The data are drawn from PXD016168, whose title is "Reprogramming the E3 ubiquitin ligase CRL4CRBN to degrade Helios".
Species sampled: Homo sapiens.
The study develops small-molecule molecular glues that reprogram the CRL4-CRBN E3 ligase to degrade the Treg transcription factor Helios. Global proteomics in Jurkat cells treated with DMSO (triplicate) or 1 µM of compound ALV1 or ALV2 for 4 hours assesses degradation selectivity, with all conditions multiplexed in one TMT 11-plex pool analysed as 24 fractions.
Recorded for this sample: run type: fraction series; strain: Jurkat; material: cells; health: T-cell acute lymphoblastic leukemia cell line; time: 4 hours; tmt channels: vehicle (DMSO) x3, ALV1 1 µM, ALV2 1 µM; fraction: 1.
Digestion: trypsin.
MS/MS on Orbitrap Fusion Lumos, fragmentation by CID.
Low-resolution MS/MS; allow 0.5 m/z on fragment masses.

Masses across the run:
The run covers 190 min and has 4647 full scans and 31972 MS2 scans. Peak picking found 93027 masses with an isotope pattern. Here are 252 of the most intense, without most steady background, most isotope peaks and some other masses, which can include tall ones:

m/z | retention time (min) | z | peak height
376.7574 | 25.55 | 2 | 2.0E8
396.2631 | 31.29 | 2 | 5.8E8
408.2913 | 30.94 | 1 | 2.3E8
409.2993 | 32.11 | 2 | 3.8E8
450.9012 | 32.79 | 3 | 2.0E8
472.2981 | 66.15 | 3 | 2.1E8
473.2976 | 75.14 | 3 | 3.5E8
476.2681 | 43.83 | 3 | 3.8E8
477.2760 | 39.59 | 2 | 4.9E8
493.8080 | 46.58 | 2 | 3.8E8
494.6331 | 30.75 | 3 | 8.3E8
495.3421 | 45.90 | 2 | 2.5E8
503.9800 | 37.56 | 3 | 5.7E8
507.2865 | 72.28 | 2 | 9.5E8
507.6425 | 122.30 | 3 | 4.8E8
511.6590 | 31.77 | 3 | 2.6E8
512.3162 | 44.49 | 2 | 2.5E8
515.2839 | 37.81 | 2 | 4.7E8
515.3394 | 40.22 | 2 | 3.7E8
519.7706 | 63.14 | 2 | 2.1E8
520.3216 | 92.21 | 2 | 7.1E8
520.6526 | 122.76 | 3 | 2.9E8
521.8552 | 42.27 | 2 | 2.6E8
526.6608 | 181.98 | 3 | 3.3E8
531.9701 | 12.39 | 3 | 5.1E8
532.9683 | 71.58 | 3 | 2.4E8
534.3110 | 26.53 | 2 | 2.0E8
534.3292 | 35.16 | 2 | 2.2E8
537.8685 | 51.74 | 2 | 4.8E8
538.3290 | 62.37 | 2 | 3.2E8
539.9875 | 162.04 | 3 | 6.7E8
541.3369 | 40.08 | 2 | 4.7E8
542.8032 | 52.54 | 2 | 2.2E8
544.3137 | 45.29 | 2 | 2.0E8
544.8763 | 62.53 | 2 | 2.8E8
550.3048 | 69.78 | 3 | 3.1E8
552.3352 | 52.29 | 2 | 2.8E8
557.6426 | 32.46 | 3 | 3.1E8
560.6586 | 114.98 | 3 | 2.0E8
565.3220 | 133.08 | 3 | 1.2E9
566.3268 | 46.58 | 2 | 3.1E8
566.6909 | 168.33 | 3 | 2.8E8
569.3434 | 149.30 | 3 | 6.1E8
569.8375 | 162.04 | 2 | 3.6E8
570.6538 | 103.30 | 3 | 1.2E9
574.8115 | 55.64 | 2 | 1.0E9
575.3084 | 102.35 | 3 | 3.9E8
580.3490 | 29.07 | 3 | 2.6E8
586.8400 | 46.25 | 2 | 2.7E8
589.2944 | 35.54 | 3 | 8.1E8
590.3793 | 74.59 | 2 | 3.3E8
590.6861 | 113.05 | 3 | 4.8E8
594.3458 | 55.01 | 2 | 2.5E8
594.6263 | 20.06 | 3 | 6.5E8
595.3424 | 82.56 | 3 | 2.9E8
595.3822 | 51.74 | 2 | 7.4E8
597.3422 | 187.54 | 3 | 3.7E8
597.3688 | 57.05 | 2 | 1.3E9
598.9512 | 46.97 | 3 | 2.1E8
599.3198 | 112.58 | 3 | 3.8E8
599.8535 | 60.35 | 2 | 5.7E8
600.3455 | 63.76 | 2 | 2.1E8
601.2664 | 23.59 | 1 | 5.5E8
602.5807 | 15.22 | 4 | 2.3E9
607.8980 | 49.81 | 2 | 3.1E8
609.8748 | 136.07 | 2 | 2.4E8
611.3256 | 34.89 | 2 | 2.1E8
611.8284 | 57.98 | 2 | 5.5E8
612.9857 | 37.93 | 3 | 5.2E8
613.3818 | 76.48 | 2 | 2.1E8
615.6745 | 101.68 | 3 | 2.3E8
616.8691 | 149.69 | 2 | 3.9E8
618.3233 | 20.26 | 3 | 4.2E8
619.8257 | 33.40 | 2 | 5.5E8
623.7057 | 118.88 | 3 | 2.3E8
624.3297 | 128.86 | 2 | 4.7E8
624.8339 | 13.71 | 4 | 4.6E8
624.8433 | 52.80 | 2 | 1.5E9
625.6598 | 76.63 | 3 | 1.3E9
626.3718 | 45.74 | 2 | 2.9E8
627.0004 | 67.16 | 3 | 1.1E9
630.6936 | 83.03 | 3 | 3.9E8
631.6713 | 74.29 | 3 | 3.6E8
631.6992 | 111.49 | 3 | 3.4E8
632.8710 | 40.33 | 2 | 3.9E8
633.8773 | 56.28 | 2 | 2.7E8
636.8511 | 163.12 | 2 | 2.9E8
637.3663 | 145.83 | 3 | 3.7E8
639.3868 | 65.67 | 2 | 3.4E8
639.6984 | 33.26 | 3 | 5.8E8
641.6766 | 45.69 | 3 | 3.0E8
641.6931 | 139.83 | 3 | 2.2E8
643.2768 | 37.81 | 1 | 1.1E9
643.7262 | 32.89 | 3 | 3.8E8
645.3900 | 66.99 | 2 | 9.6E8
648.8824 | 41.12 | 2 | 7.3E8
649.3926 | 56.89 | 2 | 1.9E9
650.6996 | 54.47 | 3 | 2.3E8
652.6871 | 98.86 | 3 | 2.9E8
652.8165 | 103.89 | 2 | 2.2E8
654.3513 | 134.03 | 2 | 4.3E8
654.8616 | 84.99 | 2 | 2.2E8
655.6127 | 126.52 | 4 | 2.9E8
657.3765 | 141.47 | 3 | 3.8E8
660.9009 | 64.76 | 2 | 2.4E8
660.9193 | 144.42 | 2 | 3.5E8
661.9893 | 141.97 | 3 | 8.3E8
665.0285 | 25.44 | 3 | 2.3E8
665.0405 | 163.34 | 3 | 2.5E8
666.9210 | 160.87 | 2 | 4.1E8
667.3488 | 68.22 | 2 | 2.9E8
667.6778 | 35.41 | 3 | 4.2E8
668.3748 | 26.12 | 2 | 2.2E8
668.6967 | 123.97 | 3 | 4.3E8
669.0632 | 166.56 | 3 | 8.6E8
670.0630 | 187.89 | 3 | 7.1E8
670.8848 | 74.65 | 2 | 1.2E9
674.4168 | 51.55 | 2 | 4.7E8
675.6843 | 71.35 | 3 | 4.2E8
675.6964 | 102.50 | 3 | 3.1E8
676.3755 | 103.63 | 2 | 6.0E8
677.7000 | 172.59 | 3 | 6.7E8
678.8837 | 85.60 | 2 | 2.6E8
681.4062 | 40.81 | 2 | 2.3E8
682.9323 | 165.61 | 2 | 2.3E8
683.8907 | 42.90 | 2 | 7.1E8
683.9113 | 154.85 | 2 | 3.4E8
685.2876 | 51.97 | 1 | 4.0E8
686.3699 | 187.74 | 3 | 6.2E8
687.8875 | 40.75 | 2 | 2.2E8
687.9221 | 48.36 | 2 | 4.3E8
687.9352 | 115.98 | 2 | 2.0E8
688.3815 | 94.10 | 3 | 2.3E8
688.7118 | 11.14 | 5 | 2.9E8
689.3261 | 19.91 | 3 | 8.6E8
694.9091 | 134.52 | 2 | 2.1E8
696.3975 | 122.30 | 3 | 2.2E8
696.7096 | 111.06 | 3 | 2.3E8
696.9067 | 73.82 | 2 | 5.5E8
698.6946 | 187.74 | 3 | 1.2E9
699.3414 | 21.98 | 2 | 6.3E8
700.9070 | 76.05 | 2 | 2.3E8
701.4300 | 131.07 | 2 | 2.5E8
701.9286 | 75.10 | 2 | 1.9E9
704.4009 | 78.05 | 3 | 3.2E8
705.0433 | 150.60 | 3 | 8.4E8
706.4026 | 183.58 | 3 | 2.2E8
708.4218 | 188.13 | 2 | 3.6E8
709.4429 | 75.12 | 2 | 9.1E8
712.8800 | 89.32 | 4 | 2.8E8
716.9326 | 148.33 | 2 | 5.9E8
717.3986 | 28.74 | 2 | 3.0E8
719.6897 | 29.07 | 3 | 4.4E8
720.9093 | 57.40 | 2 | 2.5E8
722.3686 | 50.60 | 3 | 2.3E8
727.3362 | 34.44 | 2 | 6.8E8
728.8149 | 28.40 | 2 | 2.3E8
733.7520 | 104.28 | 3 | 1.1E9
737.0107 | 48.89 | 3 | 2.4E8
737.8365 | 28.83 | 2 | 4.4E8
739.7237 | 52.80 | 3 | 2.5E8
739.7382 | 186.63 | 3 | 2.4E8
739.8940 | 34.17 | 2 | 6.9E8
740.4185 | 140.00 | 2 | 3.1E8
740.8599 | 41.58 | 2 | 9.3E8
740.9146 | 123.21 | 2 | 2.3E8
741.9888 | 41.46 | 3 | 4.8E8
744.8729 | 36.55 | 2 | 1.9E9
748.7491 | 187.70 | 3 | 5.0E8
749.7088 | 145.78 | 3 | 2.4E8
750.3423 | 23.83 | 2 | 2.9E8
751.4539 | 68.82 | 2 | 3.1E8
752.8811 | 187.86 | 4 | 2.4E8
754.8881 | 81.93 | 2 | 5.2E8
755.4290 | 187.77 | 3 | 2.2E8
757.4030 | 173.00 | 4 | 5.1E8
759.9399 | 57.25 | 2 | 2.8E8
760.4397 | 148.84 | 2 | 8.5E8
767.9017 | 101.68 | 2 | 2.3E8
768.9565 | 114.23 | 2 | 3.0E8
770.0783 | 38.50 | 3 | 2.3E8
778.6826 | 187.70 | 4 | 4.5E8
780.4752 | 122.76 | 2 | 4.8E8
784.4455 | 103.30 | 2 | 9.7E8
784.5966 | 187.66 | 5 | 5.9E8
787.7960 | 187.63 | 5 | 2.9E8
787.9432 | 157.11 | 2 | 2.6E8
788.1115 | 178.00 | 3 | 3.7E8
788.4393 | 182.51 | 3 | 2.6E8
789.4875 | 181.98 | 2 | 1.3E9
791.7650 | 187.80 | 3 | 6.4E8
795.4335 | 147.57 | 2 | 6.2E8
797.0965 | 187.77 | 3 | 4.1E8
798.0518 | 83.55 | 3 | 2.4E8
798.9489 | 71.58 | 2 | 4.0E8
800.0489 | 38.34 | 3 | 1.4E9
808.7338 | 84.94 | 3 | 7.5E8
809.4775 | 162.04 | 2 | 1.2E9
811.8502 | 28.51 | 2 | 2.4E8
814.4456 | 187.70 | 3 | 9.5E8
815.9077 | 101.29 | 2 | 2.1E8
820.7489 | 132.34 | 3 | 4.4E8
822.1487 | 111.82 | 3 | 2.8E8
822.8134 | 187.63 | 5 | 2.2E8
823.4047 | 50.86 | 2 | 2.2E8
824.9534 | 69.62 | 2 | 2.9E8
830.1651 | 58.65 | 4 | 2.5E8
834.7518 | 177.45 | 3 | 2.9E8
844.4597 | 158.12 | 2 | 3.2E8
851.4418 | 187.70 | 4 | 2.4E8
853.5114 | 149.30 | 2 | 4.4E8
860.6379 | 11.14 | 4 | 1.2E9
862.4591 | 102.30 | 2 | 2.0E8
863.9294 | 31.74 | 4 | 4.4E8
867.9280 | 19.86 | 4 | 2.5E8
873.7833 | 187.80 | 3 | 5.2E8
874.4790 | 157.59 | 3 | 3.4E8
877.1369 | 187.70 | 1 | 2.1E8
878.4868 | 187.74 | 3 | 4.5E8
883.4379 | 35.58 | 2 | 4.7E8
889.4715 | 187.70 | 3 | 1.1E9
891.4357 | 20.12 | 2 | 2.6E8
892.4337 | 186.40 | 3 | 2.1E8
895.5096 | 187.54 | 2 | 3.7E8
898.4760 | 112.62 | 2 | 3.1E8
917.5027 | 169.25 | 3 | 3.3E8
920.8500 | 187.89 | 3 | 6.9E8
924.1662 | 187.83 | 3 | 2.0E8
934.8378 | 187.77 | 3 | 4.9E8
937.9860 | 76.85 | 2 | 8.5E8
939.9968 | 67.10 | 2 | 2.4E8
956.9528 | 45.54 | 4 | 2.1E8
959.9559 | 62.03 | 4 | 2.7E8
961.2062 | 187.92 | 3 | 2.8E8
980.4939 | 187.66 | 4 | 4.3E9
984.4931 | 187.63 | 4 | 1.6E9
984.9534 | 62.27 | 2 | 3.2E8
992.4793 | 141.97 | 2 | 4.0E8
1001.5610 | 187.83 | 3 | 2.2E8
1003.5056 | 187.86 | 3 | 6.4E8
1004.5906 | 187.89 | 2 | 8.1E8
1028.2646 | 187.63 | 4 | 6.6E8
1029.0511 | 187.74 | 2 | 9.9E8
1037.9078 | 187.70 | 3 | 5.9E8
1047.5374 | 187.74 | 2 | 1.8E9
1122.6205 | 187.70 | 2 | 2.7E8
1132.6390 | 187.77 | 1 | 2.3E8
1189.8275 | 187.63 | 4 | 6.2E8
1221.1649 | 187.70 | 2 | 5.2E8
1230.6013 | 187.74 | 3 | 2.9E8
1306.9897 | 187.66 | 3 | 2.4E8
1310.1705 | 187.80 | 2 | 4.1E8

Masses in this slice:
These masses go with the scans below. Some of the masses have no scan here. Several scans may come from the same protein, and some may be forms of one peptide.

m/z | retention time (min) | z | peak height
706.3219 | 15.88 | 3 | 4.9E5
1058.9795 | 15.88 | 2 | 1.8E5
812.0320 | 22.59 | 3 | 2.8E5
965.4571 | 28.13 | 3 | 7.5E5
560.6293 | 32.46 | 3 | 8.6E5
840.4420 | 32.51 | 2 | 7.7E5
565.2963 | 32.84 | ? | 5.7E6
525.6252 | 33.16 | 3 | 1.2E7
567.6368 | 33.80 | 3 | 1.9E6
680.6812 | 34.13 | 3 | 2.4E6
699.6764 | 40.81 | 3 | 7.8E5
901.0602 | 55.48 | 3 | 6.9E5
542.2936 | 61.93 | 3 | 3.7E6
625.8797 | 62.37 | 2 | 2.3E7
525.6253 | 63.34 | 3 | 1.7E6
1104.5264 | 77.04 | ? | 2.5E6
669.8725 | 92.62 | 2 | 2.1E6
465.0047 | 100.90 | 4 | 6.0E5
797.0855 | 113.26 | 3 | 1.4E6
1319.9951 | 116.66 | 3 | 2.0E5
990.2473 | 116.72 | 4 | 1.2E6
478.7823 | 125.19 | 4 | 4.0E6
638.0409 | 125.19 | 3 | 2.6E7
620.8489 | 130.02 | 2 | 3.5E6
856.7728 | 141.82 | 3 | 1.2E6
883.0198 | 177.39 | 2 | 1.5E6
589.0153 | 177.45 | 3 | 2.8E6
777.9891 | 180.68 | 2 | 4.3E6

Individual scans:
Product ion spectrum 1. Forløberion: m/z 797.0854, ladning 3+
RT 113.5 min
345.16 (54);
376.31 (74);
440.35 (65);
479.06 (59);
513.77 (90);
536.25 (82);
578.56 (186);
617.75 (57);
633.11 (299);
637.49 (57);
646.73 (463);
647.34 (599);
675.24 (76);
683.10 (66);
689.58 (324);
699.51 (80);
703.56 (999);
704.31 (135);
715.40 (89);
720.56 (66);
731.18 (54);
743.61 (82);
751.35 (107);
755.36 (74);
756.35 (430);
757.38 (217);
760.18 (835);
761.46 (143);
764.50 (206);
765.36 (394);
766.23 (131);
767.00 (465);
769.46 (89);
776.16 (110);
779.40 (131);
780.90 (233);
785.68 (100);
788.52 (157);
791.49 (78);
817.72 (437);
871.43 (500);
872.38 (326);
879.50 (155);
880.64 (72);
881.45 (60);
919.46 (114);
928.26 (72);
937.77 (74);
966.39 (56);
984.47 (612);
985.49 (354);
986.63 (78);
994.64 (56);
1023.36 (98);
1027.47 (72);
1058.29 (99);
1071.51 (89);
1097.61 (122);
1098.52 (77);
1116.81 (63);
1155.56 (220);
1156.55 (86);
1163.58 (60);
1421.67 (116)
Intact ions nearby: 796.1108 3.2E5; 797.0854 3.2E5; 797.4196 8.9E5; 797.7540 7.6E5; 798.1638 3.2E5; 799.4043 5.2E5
Fragment matches: b10++ (703.56) | b11++ (760.18) | y6 (984.47) | y5 (871.43) | b9++ (646.73) | b12++ (817.72) | y4 (756.35) | y6 iso1 (985.49) | y5 iso1 (872.38) | b8 (1155.56) | y4 iso1 (757.38) | b8++ (578.56) | b6 (879.50) | y7 (1097.61) | b11-NH3++ or b11-H2O++ (751.35) | y15++ (1023.36) | b7++ (513.77) | b8 iso1 (1156.55) | y2 (536.25) | y7 iso1 (1098.52) | y1 (376.31) | b6 iso1 (880.64) | b6++ (440.35) | y8++ (617.75) | y6-H2O (966.39) | y14++ (994.64) | b1 (345.16)
Ranking:
#1 [+229.1629]-DGQVHLFEHILN[+0.9840]GYC[+57.0215]K[+229.1629] [98%]

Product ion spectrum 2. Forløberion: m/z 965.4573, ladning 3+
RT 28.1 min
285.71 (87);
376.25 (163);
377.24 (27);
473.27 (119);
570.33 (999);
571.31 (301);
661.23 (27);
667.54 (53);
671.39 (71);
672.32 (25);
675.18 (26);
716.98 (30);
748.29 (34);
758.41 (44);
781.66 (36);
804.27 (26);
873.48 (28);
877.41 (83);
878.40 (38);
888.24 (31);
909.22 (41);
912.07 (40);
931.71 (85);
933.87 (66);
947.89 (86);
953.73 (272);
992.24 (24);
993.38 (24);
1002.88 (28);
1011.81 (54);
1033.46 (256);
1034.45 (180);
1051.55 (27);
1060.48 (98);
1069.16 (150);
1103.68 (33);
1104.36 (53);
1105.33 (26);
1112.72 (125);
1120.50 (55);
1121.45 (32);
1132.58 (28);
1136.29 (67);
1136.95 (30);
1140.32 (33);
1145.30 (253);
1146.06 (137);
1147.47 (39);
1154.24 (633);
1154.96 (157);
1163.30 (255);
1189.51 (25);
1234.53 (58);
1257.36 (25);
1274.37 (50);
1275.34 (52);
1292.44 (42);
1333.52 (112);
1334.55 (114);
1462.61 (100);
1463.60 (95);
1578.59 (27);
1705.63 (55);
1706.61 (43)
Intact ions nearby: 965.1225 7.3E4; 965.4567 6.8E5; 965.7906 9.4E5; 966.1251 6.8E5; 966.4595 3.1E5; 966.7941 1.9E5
Fragment matches: y3 (570.33) | b20-H2O++ (1154.24) | y3 iso1 (571.31) | b8 (1033.46) | b20++ (1163.30) | b8 iso1 (1034.45) | y1 (376.25) | b18++ (1069.16) | b19++ (1112.72) | y2 or b2 (473.27) | b11 iso1 (1334.55) | b11 (1333.52) | b12 (1462.61) | b12 iso1 (1463.60) | y3++ (285.71) | y15++ (931.71) | b6 (877.41) | y4 (671.39) | b10 (1234.53) | b9 (1120.50) | b14 (1705.63) | y5 (758.41) | b14 iso1 (1706.61) | b6 iso1 (878.40) | b5 (748.29) | b9 iso1 (1121.45) | y11++ (716.98) | y6 (873.48) | b4 (661.23) | y1 iso1 (377.24) | y9 (1189.51) | y4 iso1 (672.32)
Ranking:
#1 [+229.1629]-QDTSSEGVSNVEDQNDSDSTPPK[+229.1629] [99%]

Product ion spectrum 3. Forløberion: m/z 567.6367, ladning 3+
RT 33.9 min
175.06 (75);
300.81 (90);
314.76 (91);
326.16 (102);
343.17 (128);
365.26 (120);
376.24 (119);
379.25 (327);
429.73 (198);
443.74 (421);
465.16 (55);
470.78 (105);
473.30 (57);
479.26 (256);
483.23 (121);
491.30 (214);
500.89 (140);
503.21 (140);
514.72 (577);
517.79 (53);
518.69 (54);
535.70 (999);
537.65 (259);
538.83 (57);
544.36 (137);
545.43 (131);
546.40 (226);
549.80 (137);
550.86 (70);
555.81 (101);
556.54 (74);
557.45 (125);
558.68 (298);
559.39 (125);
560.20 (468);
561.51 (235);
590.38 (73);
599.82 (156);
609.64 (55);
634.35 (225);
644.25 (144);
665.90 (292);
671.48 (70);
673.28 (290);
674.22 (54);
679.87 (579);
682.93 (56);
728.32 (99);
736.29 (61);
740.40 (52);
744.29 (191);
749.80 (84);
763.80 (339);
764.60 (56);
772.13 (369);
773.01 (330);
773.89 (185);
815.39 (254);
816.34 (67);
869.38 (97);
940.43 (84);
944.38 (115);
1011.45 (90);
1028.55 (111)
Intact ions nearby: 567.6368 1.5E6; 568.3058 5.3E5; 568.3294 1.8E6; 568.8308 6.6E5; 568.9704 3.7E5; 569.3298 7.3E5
Fragment matches: y12++ or b10++ (679.87) | b7++ (514.72) | y5 (560.20) | b5++ (443.74) | b12++ (763.80) | b4++ (379.25) | y6 (673.28) | y10++ (537.65) | b6++ (479.26) | y8 (815.39) | y7 (744.29) | b9++ (599.82) | y4 (503.21) | y3 or b1 (343.17) | y9 (944.38) | b7 (1028.55) | y3-NH3 (326.16) | b11++ (728.32) | b5-NH3 (869.38) | b3++ (314.76) | y1 (175.06) | y8 iso1 (816.34) | y6 iso1 (674.22) | b4-NH3 (740.40)
Ranking:
#1 [+229.1629]-LREEEAALGC[+57.0215]PAR [99%]

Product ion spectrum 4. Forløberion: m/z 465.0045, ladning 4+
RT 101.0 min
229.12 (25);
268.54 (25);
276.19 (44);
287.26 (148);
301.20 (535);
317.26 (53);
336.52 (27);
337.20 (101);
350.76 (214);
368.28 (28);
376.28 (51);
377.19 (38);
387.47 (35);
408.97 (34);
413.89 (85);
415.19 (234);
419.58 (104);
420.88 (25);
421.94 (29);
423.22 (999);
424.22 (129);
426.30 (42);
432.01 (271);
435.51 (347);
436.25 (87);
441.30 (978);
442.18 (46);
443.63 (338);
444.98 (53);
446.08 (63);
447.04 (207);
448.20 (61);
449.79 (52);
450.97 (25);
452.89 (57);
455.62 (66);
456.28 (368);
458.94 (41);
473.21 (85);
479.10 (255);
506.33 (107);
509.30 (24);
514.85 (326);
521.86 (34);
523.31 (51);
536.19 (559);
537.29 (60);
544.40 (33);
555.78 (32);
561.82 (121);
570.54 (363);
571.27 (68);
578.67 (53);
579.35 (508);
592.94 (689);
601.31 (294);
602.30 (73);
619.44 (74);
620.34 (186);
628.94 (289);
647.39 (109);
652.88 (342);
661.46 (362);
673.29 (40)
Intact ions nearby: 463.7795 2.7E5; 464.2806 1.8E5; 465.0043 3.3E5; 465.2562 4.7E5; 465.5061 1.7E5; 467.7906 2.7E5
Fragment matches: y3 (423.22) | b10+++ (441.30) | b9++ (592.94) | y4 (536.19) | b3++ or y7+++ (301.20) | y10++ (579.35) | b10++ (661.46) | b6++ (443.63) | y9++ (514.85) | b3 (601.31) | y11++ (628.94) | b7++ or b11+++ (479.10) | b5++ (415.19) | b4++ (350.76) | y3 iso1 (424.22) | b13+++ (561.82) | y5++ (337.20) | a2 (436.25) | b3 iso1 (602.30) | y4 iso1 (537.29) | b1 (317.26) | y2 (276.19) | y5 (673.29)
Ranking:
#1 [+229.1629]-SFHVEGALNHIFTR [99%]

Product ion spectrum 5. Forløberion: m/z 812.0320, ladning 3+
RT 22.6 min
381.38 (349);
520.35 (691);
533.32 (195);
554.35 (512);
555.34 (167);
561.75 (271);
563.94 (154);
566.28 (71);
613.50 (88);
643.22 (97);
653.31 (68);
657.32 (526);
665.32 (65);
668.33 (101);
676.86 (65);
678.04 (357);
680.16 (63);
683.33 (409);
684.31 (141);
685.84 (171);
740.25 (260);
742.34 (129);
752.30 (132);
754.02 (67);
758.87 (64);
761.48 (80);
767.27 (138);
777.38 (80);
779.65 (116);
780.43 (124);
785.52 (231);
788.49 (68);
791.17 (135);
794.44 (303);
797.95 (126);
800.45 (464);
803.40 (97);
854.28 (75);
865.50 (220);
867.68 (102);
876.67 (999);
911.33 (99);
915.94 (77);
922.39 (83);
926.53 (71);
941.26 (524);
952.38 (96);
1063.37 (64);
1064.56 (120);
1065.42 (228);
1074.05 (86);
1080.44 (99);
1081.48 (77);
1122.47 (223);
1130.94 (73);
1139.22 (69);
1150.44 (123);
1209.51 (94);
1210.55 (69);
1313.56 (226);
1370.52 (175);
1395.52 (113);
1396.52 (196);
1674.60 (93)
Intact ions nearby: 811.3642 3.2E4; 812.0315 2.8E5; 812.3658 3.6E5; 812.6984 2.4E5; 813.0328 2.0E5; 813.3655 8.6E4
Fragment matches: b13++ (876.67) | b6++ (520.35) | b14++ (941.26) | y5 (554.35) | y6 (683.33) | b9++ (678.04) | b4++ (381.38) | y5 iso1 (555.34) | b7++ (563.94) | y6 iso1 (684.31) | y7 (780.43) | y13 (1395.52) | y10 (1080.44) | y9 (952.38) | y11 (1209.51) | b8++ (613.50) | b4 (761.48) | y10 iso1 (1081.48) | b18++ (1130.94) | y11 iso1 (1210.55) | y6-H2O (665.32) | y10-NH3 (1063.37)
Ranking:
#1 [+229.1629]-MREDYDSVEQDGD[-18.0106]EPGPQR [55%]
#2 [+229.1629]-MREDYDSVEQD[-18.0106]GDEPGPQR [30%]

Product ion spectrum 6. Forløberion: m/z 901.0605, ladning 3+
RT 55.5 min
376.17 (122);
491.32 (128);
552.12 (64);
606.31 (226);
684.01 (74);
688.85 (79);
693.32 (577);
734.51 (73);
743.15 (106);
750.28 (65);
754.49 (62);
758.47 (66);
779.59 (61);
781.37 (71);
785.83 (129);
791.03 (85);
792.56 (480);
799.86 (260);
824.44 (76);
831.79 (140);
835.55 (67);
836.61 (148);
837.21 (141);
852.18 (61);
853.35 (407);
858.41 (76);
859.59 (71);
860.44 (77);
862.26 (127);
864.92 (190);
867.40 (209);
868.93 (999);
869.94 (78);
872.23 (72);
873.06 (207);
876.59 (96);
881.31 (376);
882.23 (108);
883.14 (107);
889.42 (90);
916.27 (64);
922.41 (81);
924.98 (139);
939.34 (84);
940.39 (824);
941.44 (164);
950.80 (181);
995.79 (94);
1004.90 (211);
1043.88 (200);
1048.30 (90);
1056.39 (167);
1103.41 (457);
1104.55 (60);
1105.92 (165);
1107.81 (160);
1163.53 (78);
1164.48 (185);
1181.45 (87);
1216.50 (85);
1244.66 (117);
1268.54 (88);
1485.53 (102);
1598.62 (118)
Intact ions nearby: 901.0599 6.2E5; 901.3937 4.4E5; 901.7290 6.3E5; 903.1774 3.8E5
Fragment matches: y6 (940.39) | y4 (693.32) | y7 (1103.41) | y5 (853.35) | b14++ (881.31) | b13++ (799.86) | y3 (606.31) | b16++ (1004.90) | y15++ (1043.88) | y17++ or b9-NH3 (1164.48) | y14++ (950.80) | b18++ (1105.92) | y6 iso1 (941.44) | y16++ (1107.81) | b15++ (924.98) | y2 (491.32) | y1 (376.17) | b13 (1598.62) | y18++ (1244.66) | b12++ (743.15) | b12 (1485.53) | b16-H2O++ (995.79) | b17++ (1048.30) | b10 (1268.54) | b9 (1181.45) | y8 (1216.50) | b13-H2O++ (791.03) | y6-H2O (922.41) | y9++ (688.85) | b12-H2O++ (734.51) | y7++ (552.12) | y7 iso1 (1104.55)
Ranking:
#1 VNC[+57.0215]IQWHQDSGC[+57.0215]LYSC[+57.0215]SDDK[+229.1629] [99%]

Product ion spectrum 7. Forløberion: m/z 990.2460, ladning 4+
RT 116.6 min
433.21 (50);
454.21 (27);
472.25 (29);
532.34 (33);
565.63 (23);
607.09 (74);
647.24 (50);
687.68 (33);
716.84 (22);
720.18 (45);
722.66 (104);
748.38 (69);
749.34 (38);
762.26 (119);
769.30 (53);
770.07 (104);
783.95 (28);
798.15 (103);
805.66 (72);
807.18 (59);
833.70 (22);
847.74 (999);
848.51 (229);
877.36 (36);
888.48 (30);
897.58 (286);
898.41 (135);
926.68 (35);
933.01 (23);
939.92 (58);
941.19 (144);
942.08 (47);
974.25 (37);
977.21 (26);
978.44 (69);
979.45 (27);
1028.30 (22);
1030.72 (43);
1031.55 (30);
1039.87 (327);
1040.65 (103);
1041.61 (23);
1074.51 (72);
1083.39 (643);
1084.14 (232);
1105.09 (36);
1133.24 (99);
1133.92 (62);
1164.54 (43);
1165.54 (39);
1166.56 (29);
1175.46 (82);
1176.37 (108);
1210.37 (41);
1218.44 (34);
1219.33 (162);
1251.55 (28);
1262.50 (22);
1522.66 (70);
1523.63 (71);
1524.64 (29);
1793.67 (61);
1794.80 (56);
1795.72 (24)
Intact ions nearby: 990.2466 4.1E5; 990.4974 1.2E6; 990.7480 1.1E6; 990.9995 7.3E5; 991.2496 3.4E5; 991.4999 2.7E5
Fragment matches: b13++ (847.74) | b18++ (1083.39) | b17++ (1039.87) | y16++ (897.58) | y17++ (941.19) | y13++ (762.26) | b12++ (798.15) | y21++ (1133.24) | b20++ (1175.46) | b8++ (607.09) | y13 iso1 (1523.63) | y13 (1522.66) | y6 (748.38) | y8 (978.44) | y16 (1793.67) | y16 iso1 (1794.80) | y3 (433.21) | y5 (647.24) | y9 (1164.54) | y9 iso1 (1165.54) | y6 iso1 (749.34) | y7 (877.36) | y4 (532.34) | y10 (1251.55) | y8 iso1 (979.45)
Ranking:
#1 [+229.1629]-EAK[+229.1629]PGAAEPEVGVPSSLSPSSPSSSWTETDVEER [99%]

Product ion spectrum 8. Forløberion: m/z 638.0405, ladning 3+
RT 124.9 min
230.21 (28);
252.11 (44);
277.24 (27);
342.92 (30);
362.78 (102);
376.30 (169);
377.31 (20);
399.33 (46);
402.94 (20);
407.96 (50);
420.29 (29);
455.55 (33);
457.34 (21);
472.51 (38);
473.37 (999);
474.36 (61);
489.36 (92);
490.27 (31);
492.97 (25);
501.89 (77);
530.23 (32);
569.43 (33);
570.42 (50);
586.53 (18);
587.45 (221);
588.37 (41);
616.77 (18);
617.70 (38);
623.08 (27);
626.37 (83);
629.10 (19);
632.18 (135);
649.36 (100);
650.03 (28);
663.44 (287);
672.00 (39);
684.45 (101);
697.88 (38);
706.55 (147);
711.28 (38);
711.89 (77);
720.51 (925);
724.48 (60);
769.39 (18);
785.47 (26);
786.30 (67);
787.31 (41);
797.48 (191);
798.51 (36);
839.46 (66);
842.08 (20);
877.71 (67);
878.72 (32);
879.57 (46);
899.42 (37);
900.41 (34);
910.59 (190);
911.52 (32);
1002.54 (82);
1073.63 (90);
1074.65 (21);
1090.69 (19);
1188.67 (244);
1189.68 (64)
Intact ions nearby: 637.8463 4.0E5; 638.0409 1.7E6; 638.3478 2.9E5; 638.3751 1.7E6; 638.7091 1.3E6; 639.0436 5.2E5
Fragment matches: y2 (473.37) | b10++ (720.51) | b9++ (663.44) | b8 (1188.67) | y3 (587.45) | b5 (797.48) | b6 (910.59) | y1 (376.30) | precursor-H2O+++ (632.18) | y4++ (362.78) | b4 (684.45) | b7 (1073.63) | y6 (1002.54) | y6++ (501.89) | y5 (839.46) | b8 iso1 (1189.68) | y2 iso1 (474.36) | y4 (724.48) | b3 (570.42) | y3 iso1 (588.37) | y9++ (672.00) | b5 iso1 (798.51) | y3-H2O (569.43) | b6 iso1 (911.52) | y5++ (420.29) | y11++ (785.47) | b7 iso1 (1074.65) | b2 (457.34) | y1 iso1 (377.31)
Ranking:
#1 [+229.1629]-INLNLIYDHNPK[+229.1629] [99%]

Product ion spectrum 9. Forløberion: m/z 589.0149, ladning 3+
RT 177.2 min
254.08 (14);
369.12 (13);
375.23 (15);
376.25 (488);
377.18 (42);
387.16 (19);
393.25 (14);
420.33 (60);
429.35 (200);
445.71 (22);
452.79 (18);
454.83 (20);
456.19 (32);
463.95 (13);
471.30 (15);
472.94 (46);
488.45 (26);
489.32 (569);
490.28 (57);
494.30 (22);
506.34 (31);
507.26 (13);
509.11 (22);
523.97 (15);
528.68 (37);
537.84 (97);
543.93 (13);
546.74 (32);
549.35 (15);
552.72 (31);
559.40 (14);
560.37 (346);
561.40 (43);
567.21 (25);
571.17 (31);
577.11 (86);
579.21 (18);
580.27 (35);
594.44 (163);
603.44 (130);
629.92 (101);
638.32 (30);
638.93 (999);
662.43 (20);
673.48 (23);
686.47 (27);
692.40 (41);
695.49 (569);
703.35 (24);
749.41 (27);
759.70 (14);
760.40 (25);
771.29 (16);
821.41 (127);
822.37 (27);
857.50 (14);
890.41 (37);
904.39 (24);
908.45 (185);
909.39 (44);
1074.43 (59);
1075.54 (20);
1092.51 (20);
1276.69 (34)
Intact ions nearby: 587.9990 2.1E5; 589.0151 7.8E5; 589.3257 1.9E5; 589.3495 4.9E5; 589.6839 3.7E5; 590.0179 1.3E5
Fragment matches: b9++ (638.93) | y2 (489.32) | b10++ (695.49) | y1 (376.25) | y3 (560.37) | y6++ (429.35) | b5 (908.45) | b8-H2O++ (594.44) | b8++ (603.44) | b4 (821.41) | b9-H2O++ (629.92) | y6-H2O++ (420.33) | y2 iso1 (490.28) | y7++ (472.94) | b5 iso1 (909.39) | y3 iso1 (561.40) | y1 iso1 (377.18) | b3 (692.40) | b5-H2O (890.41) | b9 (1276.69) | b7++ (546.74) | b2 (506.34) | b4 iso1 (822.37) | b10-H2O++ (686.47) | y5 (760.40) | y4 (673.48) | b5-H2O++ (445.71) | b6-H2O++ (494.30) | b7 (1092.51) | b1 (393.25) | y6 (857.50) | b2 iso1 (507.26)
Ranking:
#1 [+229.1629]-YLWESPSLAIK[+229.1629] [99%]

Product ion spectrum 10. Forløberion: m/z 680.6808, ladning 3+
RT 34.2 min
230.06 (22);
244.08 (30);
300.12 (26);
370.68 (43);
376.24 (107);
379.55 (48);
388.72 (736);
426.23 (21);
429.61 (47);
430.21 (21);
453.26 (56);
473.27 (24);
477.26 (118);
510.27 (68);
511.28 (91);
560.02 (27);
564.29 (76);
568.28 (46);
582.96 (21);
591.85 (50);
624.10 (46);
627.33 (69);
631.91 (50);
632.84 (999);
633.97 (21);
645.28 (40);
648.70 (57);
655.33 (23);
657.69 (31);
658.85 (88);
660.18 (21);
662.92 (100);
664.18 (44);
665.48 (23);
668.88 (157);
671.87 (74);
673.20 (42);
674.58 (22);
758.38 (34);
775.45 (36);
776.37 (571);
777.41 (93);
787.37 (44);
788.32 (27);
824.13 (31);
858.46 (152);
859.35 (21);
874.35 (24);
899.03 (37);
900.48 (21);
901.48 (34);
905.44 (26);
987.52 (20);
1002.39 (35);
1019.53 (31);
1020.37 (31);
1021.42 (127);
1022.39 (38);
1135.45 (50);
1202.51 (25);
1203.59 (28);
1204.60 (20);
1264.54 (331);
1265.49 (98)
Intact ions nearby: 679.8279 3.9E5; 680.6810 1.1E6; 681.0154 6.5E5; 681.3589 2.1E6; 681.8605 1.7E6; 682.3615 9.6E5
Fragment matches: b9++ (632.84) | y5++ (388.72) | y5 (776.37) | b9 (1264.54) | b6 (858.46) | b7 (1021.42) | y2 (477.26) | y1 (376.24) | b9 iso1 (1265.49) | y5 iso1 (777.41) | b7++ (511.28) | y3 (564.29) | y9++ (627.33) | y7++ (510.27) | y8++ (591.85) | b8 (1135.45) | b8++ (568.28) | b5 (787.37) | a4 (645.28) | b7 iso1 (1022.39) | y7-NH3 (1002.39) | y5-H2O (758.38) | y7 (1019.53) | b5 iso1 (788.32) | y6 (905.44) | b2 (473.27) | b4-H2O (655.33) | b6 iso1 (859.35)
Ranking:
#1 [+229.1629]-QDSINAYNEPN[+0.9840]STK[+229.1629] [95%]

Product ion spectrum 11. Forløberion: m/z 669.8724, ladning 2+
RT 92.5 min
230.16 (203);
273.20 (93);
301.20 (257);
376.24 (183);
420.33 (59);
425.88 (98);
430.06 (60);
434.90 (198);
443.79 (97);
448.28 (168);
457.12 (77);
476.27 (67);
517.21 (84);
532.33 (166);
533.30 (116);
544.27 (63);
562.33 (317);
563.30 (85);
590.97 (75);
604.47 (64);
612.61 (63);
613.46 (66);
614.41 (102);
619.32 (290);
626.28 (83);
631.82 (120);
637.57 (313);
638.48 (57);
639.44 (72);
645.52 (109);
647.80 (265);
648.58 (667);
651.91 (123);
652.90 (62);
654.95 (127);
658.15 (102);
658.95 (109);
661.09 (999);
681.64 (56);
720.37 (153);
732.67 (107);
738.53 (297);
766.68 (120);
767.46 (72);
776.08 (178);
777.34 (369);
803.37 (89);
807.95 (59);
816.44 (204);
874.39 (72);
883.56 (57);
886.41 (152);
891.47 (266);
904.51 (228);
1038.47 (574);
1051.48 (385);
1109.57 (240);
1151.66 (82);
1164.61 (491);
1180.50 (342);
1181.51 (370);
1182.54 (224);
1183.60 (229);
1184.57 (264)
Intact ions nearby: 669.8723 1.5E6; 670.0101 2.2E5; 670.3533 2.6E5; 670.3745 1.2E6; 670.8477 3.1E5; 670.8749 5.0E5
Fragment matches: precursor-H2O++ (661.09) | y9 (1038.47) | b9 (1164.61) | b8 (1051.48) | y7 (777.34) | b3 (562.33) | b4 (619.32) | y8 (891.47) | b1 (301.20) | b7 (904.51) | b2 (448.28) | y6 (720.37) | b7-H2O (886.41) | a1 (273.20) | b6 (803.37) | b3 iso1 (563.30) | y8-NH3 (874.39) | b3-H2O (544.27) | a2 (420.33)
Ranking:
#1 [+229.1629]-AFNGPSTFIR [99%]

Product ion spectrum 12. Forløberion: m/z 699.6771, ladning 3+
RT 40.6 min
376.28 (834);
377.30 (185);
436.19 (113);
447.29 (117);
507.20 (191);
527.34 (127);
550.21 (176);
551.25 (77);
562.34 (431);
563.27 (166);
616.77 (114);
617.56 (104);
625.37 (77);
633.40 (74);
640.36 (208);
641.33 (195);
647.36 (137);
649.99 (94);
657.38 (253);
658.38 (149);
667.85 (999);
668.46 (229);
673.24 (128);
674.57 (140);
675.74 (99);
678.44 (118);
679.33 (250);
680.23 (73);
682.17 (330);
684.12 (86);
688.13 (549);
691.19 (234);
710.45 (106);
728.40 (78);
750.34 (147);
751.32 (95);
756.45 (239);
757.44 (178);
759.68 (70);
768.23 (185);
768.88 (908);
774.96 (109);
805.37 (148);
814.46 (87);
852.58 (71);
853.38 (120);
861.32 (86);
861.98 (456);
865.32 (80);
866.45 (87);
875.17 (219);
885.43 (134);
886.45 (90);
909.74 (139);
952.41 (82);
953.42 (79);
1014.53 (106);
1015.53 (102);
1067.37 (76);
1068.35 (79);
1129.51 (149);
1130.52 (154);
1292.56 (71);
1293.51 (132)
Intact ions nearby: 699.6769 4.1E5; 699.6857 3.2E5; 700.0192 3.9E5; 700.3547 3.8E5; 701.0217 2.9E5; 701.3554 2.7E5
Fragment matches: y6 (679.33) | b15++ (875.17) | b4 (640.36) | y5 (550.21) | y7 (750.34) | b11++ (674.57) | b3 (527.34) | b10++ (616.77) | y4 (436.19) | b6 (814.46) | y9 (952.41) | y8 (865.32) | y5 iso1 (551.25) | y10 (1067.37) | y12-H2O++ (633.40) | y6 iso1 (680.23)
Ranking:
#1 [+229.1629]-VVVISSSEDSDAENSSSR [90%]

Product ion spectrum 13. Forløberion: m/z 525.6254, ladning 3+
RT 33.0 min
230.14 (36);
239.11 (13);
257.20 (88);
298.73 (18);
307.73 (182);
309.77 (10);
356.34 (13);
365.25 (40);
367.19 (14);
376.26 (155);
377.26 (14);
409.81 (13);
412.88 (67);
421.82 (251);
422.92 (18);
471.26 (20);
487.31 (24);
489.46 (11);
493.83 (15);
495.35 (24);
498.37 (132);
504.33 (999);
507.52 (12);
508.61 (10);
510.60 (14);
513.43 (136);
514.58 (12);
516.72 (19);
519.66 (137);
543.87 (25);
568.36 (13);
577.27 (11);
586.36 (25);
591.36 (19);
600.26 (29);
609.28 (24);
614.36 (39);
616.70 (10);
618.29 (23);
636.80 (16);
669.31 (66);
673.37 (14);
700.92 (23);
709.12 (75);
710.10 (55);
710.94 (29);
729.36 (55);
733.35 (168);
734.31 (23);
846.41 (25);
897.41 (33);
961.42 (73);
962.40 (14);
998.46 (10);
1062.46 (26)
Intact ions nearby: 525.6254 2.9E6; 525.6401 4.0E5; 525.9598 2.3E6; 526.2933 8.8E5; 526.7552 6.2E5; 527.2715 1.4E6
Fragment matches: y5++ (421.82) | y3++ (307.73) | b5 (733.35) | y1 (376.26) | precursor-H2O+++ (519.66) | y2 (513.43) | y2++ (257.20) | b7 (961.42) | y5-H2O++ (412.88) | y4 (729.36) | y4++ (365.25) | y3 (614.36) | b8 (1062.46) | y7-H2O++ (543.87) | b6 (846.41) | y2-H2O (495.35) | b4 (618.29) | b5 iso1 (734.31) | b7 iso1 (962.40) | y1 iso1 (377.26) | y2 iso1 (514.58)
Ranking:
#1 [+229.1629]-LGAM[+15.9949]DIDTHK[+229.1629] [99%]

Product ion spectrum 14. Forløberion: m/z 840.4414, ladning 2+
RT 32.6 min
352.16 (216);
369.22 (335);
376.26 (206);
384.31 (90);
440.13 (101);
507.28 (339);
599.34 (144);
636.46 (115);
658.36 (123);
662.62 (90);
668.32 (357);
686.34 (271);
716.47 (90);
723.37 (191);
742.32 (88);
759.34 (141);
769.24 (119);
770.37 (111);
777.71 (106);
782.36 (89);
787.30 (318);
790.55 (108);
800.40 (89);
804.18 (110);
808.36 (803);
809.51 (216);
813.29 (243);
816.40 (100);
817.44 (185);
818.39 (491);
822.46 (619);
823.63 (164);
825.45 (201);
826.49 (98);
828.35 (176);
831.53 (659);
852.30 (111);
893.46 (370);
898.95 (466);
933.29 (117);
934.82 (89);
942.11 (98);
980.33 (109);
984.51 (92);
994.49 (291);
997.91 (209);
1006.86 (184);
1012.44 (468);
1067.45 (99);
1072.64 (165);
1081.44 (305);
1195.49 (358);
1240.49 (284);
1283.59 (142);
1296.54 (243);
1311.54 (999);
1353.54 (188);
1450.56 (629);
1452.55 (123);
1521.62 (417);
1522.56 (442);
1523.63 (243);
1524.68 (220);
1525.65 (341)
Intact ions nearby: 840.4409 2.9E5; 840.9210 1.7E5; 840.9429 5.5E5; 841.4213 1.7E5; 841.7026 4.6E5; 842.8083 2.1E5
Fragment matches: b12 (1311.54) | precursor-H2O++ (831.53) | b9 (1012.44) | y9 (893.46) | y12 (1195.49) | y6 (668.32) | y3 (369.22) | b6 (787.30) | y11 (1081.44) | y10 (994.49) | b11 (1240.49) | b5 (686.34) | y13 (1296.54) | y3-NH3 (352.16) | y14 (1353.54) | b4 (599.34) | a12 (1283.59) | a6 (759.34) | a5 (658.36) | b6-H2O (769.24) | y4 (440.13) | a7 (816.40) | b2 (384.31)
Ranking:
#1 [+229.1629]-PGTNSTGPAPMAPPR [99%]

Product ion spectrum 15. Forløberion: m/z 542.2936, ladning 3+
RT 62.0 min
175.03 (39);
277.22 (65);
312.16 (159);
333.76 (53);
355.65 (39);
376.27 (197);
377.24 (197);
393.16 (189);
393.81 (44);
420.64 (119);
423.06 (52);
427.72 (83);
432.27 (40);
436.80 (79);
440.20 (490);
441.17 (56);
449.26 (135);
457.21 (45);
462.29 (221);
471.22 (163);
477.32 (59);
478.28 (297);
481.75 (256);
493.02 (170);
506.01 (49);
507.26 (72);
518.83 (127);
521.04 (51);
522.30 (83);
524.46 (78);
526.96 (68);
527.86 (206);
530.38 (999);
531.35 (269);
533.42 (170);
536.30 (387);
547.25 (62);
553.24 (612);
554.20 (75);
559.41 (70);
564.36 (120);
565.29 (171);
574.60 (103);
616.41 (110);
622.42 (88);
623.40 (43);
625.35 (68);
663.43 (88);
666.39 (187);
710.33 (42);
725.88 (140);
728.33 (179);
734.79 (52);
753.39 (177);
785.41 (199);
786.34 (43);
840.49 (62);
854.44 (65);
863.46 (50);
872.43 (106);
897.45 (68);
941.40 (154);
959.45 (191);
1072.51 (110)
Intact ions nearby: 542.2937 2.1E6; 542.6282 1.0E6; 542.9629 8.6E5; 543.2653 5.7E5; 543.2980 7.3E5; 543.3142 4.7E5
Fragment matches: y9++ (530.38) | y4 (553.24) | y3 (440.20) | b2 (478.28) | b8-H2O++ (527.86) | b5 (785.41) | y6++ (377.24) | b7 (959.45) | b5++ (393.16) | y5 (666.39) | b4 (728.33) | y6 (753.39) | b3 (565.29) | b7-H2O++ (471.22) | y2 (312.16) | b7-H2O (941.40) | b11++ (725.88) | y8++ (449.26) | y7++ (420.64) | b8 (1072.51) | b6 (872.43) | y10++ (574.60) | b6-H2O++ (427.72) | b6++ (436.80) | y4 iso1 (554.20) | y8 (897.45) | b6-H2O (854.44) | y4++ (277.22) | b3-H2O (547.25) | y7 (840.49) | y3 iso1 (441.17) | y5++ (333.76) | b5 iso1 (786.34) | b4-H2O (710.33) | y1 (175.03)
Ranking:
#1 [+229.1629]-TFSYGSSLIQHR [99%]

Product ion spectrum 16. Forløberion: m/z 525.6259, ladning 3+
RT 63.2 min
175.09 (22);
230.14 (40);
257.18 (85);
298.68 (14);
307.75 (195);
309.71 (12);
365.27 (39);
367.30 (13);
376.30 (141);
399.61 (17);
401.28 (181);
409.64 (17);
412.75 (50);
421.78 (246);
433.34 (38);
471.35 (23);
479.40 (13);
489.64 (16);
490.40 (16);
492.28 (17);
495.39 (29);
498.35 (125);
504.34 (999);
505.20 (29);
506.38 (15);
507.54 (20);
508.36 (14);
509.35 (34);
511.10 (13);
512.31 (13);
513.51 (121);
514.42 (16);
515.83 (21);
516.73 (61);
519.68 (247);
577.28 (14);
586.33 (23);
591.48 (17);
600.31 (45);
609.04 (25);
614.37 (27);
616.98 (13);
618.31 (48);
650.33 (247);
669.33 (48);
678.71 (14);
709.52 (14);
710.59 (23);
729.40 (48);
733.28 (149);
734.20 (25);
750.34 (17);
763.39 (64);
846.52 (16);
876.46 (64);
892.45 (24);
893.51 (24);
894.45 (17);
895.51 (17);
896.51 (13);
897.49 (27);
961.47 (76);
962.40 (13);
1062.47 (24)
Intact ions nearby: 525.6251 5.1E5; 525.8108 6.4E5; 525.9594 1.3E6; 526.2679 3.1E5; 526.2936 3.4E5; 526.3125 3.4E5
Same precursor as scan 13, but 30 min later. The peaks in common include scan 13's y1, y2, y2++, y3, y3++, y4, y4++ and y5++.
Fragment matches: precursor-H2O+++ (519.68) | y5++ (421.78) | y3++ (307.75) | b5 (733.28) | y1 (376.30) | y2 (513.51) | y2++ (257.18) | b7 (961.47) | y5-H2O++ (412.75) | y4 (729.40) | b4 (618.31) | y4++ (365.27) | y2-H2O (495.39) | y3 (614.37) | b5 iso1 (734.20) | b8 (1062.47) | b3 (471.35) | y2 iso1 (514.42) | b7 iso1 (962.40)
Ranking:
#1 [+229.1629]-LGAM[+15.9949]DIDTHK[+229.1629] [99%]

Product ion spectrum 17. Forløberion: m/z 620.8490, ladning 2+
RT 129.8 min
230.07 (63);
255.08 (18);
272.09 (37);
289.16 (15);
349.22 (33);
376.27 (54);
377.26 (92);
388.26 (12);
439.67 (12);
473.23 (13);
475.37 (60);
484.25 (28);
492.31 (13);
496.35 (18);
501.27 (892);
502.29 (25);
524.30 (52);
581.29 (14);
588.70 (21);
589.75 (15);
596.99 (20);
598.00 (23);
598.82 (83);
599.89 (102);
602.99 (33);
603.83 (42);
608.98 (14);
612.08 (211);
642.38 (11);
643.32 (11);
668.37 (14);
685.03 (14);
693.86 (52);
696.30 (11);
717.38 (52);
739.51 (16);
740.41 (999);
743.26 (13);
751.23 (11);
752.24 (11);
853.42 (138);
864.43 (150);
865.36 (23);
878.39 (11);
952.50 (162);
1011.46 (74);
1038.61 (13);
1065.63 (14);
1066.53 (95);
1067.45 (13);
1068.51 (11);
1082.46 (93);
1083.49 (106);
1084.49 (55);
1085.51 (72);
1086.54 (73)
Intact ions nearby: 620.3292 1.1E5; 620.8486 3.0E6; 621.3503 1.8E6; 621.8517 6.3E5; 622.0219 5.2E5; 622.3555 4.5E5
Fragment matches: b4 (740.41) | y4 (501.27) | precursor-H2O++ (612.08) | b6 (952.50) | y7 (864.43) | b5 (853.42) | b7 (1066.53) | b1 (377.26) | b2 (524.30) | y6 (717.38) | y2-NH3 (272.09) | a1 (349.22) | y4-NH3 (484.25) | y4 iso1 (502.29) | y7 iso1 (865.36) | y2 (289.16) | b7 iso1 (1067.45)
Ranking:
#1 [+229.1629]-FFTDLVNR [99%]

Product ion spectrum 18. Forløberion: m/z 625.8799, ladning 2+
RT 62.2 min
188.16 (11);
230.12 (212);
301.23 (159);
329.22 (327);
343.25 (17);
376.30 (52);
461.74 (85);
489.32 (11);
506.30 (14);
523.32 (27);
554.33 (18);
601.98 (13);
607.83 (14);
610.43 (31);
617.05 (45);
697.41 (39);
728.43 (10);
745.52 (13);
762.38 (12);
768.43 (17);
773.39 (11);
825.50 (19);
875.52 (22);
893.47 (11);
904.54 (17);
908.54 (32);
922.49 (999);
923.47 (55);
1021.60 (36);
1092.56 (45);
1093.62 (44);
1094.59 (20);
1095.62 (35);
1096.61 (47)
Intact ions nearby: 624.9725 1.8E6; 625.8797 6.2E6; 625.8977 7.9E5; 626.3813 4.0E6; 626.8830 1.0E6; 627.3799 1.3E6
Fragment matches: y7 (922.49) | b1 (329.22) | a1 (301.23) | y7++ (461.74) | y7 iso1 (923.47) | y1 (376.30) | precursor-H2O++ (617.05) | y4 (697.41) | y3 (610.43) | y2 (523.32) | b7 (875.52) | b4 (554.33) | y7-H2O (904.54) | b6 (728.43)
Ranking:
#1 [+229.1629]-VPGASSFK[+229.1629] [99%]

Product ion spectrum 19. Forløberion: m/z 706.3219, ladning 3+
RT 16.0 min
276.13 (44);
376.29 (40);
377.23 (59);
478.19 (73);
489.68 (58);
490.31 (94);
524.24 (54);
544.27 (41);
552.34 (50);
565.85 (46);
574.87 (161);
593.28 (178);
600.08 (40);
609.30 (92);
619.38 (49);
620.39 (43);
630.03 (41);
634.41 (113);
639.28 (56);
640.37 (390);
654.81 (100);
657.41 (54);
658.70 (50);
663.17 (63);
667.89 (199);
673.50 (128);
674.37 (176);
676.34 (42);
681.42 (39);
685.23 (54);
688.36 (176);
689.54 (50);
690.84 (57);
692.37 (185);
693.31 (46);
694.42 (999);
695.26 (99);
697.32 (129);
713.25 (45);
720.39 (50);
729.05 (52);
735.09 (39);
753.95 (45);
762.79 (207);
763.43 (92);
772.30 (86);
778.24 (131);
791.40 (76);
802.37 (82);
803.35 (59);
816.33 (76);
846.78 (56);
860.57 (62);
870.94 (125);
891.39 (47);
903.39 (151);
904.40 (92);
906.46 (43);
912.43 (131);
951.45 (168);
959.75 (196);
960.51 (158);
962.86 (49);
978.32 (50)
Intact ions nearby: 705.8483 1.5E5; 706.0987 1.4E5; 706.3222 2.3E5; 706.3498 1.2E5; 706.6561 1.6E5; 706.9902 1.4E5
Fragment matches: b12++ (762.79) | y6 (692.37) | y5 (593.28) | y6-H2O (674.37) | y8 (951.45) | b9-H2O++ (574.87) | b15-H2O++ (912.43) | b14++ or y16-H2O++ (870.94) | b10-H2O++ (654.81) | b5 (763.43) | y7 (791.40) | y4 (478.19) | y3 (377.23) | b7 (978.32) | b6 (891.39) | y6 iso1 (693.31) | y2 (276.13) | b4 (676.34)
Ranking:
#1 [+229.1629]-EDDSSQSSTC[+57.0215]VVDTTTR [99%]

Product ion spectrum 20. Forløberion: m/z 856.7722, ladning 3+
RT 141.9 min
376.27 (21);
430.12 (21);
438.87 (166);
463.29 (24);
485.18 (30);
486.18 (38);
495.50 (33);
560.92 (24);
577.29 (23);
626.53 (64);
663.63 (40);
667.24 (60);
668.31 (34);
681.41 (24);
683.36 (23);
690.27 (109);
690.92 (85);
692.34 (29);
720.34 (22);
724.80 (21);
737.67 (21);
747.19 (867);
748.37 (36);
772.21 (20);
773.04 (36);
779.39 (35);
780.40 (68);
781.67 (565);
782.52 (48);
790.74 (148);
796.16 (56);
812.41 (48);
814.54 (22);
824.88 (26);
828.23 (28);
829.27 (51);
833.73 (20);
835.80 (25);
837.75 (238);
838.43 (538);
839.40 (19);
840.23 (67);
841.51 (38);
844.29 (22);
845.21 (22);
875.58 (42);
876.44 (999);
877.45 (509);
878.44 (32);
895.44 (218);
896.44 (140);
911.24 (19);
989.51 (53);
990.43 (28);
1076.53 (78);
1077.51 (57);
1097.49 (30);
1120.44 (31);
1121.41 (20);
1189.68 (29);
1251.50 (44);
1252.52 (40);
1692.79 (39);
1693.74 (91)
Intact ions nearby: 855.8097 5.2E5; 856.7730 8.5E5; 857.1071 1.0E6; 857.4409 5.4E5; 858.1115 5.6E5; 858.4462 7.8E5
Fragment matches: y6 (876.44) | b11++ (747.19) | b12-H2O++ (781.67) | y6 iso1 (877.45) | y13++ or b13-H2O++ (837.75) | b6 (895.44) | y6++ (438.87) | b12++ (790.74) | b6 iso1 (896.44) | b10++ (690.27) | y8 (1076.53) | y8 iso1 (1077.51) | y7 (989.51) | b9 (1251.50) | b9 iso1 (1252.52) | b13 (1692.79) | b5 (748.37) | y5 (779.39) | b8 (1120.44) | y4 (692.34) | y9 (1189.68) | y7 iso1 (990.43) | y2 (463.29) | b10-H2O++ (681.41) | y3 (577.29) | a5 (720.34) | y11++ (724.80) | y1 (376.27) | b8 iso1 (1121.41)
Ranking:
#1 [+229.1629]-NTSTDFPQMQLSLPSDNSK[+229.1629] [99%]

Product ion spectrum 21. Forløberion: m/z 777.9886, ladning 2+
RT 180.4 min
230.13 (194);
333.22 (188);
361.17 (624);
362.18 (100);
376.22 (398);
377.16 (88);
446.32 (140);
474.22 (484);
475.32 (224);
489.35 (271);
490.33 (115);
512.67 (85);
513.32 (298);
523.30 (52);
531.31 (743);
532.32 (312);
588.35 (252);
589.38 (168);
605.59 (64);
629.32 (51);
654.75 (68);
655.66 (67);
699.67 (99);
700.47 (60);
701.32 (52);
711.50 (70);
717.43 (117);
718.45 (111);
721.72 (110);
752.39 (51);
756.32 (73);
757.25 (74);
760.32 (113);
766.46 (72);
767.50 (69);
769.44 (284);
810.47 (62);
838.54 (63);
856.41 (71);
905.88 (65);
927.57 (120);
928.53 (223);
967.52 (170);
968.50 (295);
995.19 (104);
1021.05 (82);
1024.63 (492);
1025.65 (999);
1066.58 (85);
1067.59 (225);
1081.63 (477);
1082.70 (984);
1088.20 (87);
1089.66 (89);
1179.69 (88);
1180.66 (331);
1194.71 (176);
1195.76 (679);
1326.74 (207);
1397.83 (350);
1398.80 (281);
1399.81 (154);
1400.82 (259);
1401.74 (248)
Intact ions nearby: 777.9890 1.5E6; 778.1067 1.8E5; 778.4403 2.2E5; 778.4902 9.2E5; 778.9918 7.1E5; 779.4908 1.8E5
Fragment matches: b3 (531.31) | b1 (361.17) | y7 (1024.63) | b2 (474.22) | y8 (1081.63) | y1 (376.22) | b3 iso1 (532.32) | b3-H2O or y7++ (513.32) | y2 (489.35) | y3 (588.35) | a1 (333.22) | y9 (1194.71) | b7 (967.52) | a2 (446.32) | y6 (927.57) | y4 (717.43) | y2 iso1 (490.33) | b1 iso1 (362.18) | y1 iso1 (377.16) | b9 (1179.69) | b8 (1066.58) | b6 (838.54) | a6 (810.47)
Ranking:
#1 [+229.1629]-MLGPPLEVLK[+229.1629] [99%]

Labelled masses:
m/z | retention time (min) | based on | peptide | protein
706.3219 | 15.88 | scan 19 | [+229.1629]-EDDSSQSSTC[+57.0215]VVDTTTR | TMEM201
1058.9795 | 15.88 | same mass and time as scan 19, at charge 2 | [+229.1629]-EDDSSQSSTC[+57.0215]VVDTTTR | TMEM201
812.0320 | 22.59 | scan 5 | [+229.1629]-MREDYDSVEQDGD[-18.0106]EPGPQR (site uncertain) | RBM8A
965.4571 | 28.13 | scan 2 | [+229.1629]-QDTSSEGVSNVEDQNDSDSTPPK[+229.1629] | ZEB1
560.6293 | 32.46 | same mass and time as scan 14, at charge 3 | [+229.1629]-PGTNSTGPAPMAPPR | TRIM28
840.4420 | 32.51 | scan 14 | [+229.1629]-PGTNSTGPAPMAPPR | TRIM28
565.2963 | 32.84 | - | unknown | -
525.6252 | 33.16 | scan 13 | [+229.1629]-LGAM[+15.9949]DIDTHK[+229.1629] | WDR43
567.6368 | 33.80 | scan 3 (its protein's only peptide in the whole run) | [+229.1629]-LREEEAALGC[+57.0215]PAR | XRCC3 (rests on one peptide)
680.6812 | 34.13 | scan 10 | [+229.1629]-QDSINAYNEPN[+0.9840]STK[+229.1629] | SMARCA5
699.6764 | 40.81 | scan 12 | [+229.1629]-VVVISSSEDSDAENSSSR | PML
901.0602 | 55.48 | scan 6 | VNC[+57.0215]IQWHQDSGC[+57.0215]LYSC[+57.0215]SDDK[+229.1629] | WDR43
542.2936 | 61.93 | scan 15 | [+229.1629]-TFSYGSSLIQHR | ZNF184
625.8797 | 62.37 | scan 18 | [+229.1629]-VPGASSFK[+229.1629] | PML
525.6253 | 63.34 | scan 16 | [+229.1629]-LGAM[+15.9949]DIDTHK[+229.1629] | WDR43
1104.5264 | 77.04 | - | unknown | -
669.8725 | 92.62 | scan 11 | [+229.1629]-AFNGPSTFIR | ZNF184
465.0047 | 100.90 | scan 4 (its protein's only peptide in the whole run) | [+229.1629]-SFHVEGALNHIFTR | FDXACB1 (rests on one peptide)
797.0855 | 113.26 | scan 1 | [+229.1629]-DGQVHLFEHILN[+0.9840]GYC[+57.0215]K[+229.1629] | WDR43
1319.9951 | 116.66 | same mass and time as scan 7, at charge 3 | [+229.1629]-EAK[+229.1629]PGAAEPEVGVPSSLSPSSPSSSWTETDVEER | PDE12
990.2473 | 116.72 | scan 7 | [+229.1629]-EAK[+229.1629]PGAAEPEVGVPSSLSPSSPSSSWTETDVEER | PDE12
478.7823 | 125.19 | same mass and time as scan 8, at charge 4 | [+229.1629]-INLNLIYDHNPK[+229.1629] | ELP1
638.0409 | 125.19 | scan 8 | [+229.1629]-INLNLIYDHNPK[+229.1629] | ELP1
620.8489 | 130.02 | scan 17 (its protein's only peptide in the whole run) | [+229.1629]-FFTDLVNR | ZFC3H1 (rests on one peptide)
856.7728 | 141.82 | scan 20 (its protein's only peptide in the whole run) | [+229.1629]-NTSTDFPQMQLSLPSDNSK[+229.1629] | DNA2 (rests on one peptide)
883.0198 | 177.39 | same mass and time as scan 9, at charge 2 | [+229.1629]-YLWESPSLAIK[+229.1629] | ELP1
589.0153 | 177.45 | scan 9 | [+229.1629]-YLWESPSLAIK[+229.1629] | ELP1
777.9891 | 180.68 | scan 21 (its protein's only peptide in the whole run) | [+229.1629]-MLGPPLEVLK[+229.1629] | MASTL (rests on one peptide)

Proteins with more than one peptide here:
- Scans 1, 6, 13 and 16: 3 peptides of WD repeat-containing protein 43 (WDR43, Q15061). These scans cover residues 129-148, 293-308 and 442-451 of its 677 residues.
- Scans 8 and 9: 2 peptides of Elongator complex protein 1 (ELP1, O95163). These scans cover residues 581-591 and 750-761 of its 1332 residues.
- Scans 11 and 15: 2 peptides of Zinc finger protein 184 (ZNF184, Q99676). These scans cover residues 398-407 and 566-577 of its 751 residues.
- Scans 12 and 18: 2 peptides of Protein PML (PML, P29590). These scans cover residues 556-573 and 718-725 of its 882 residues.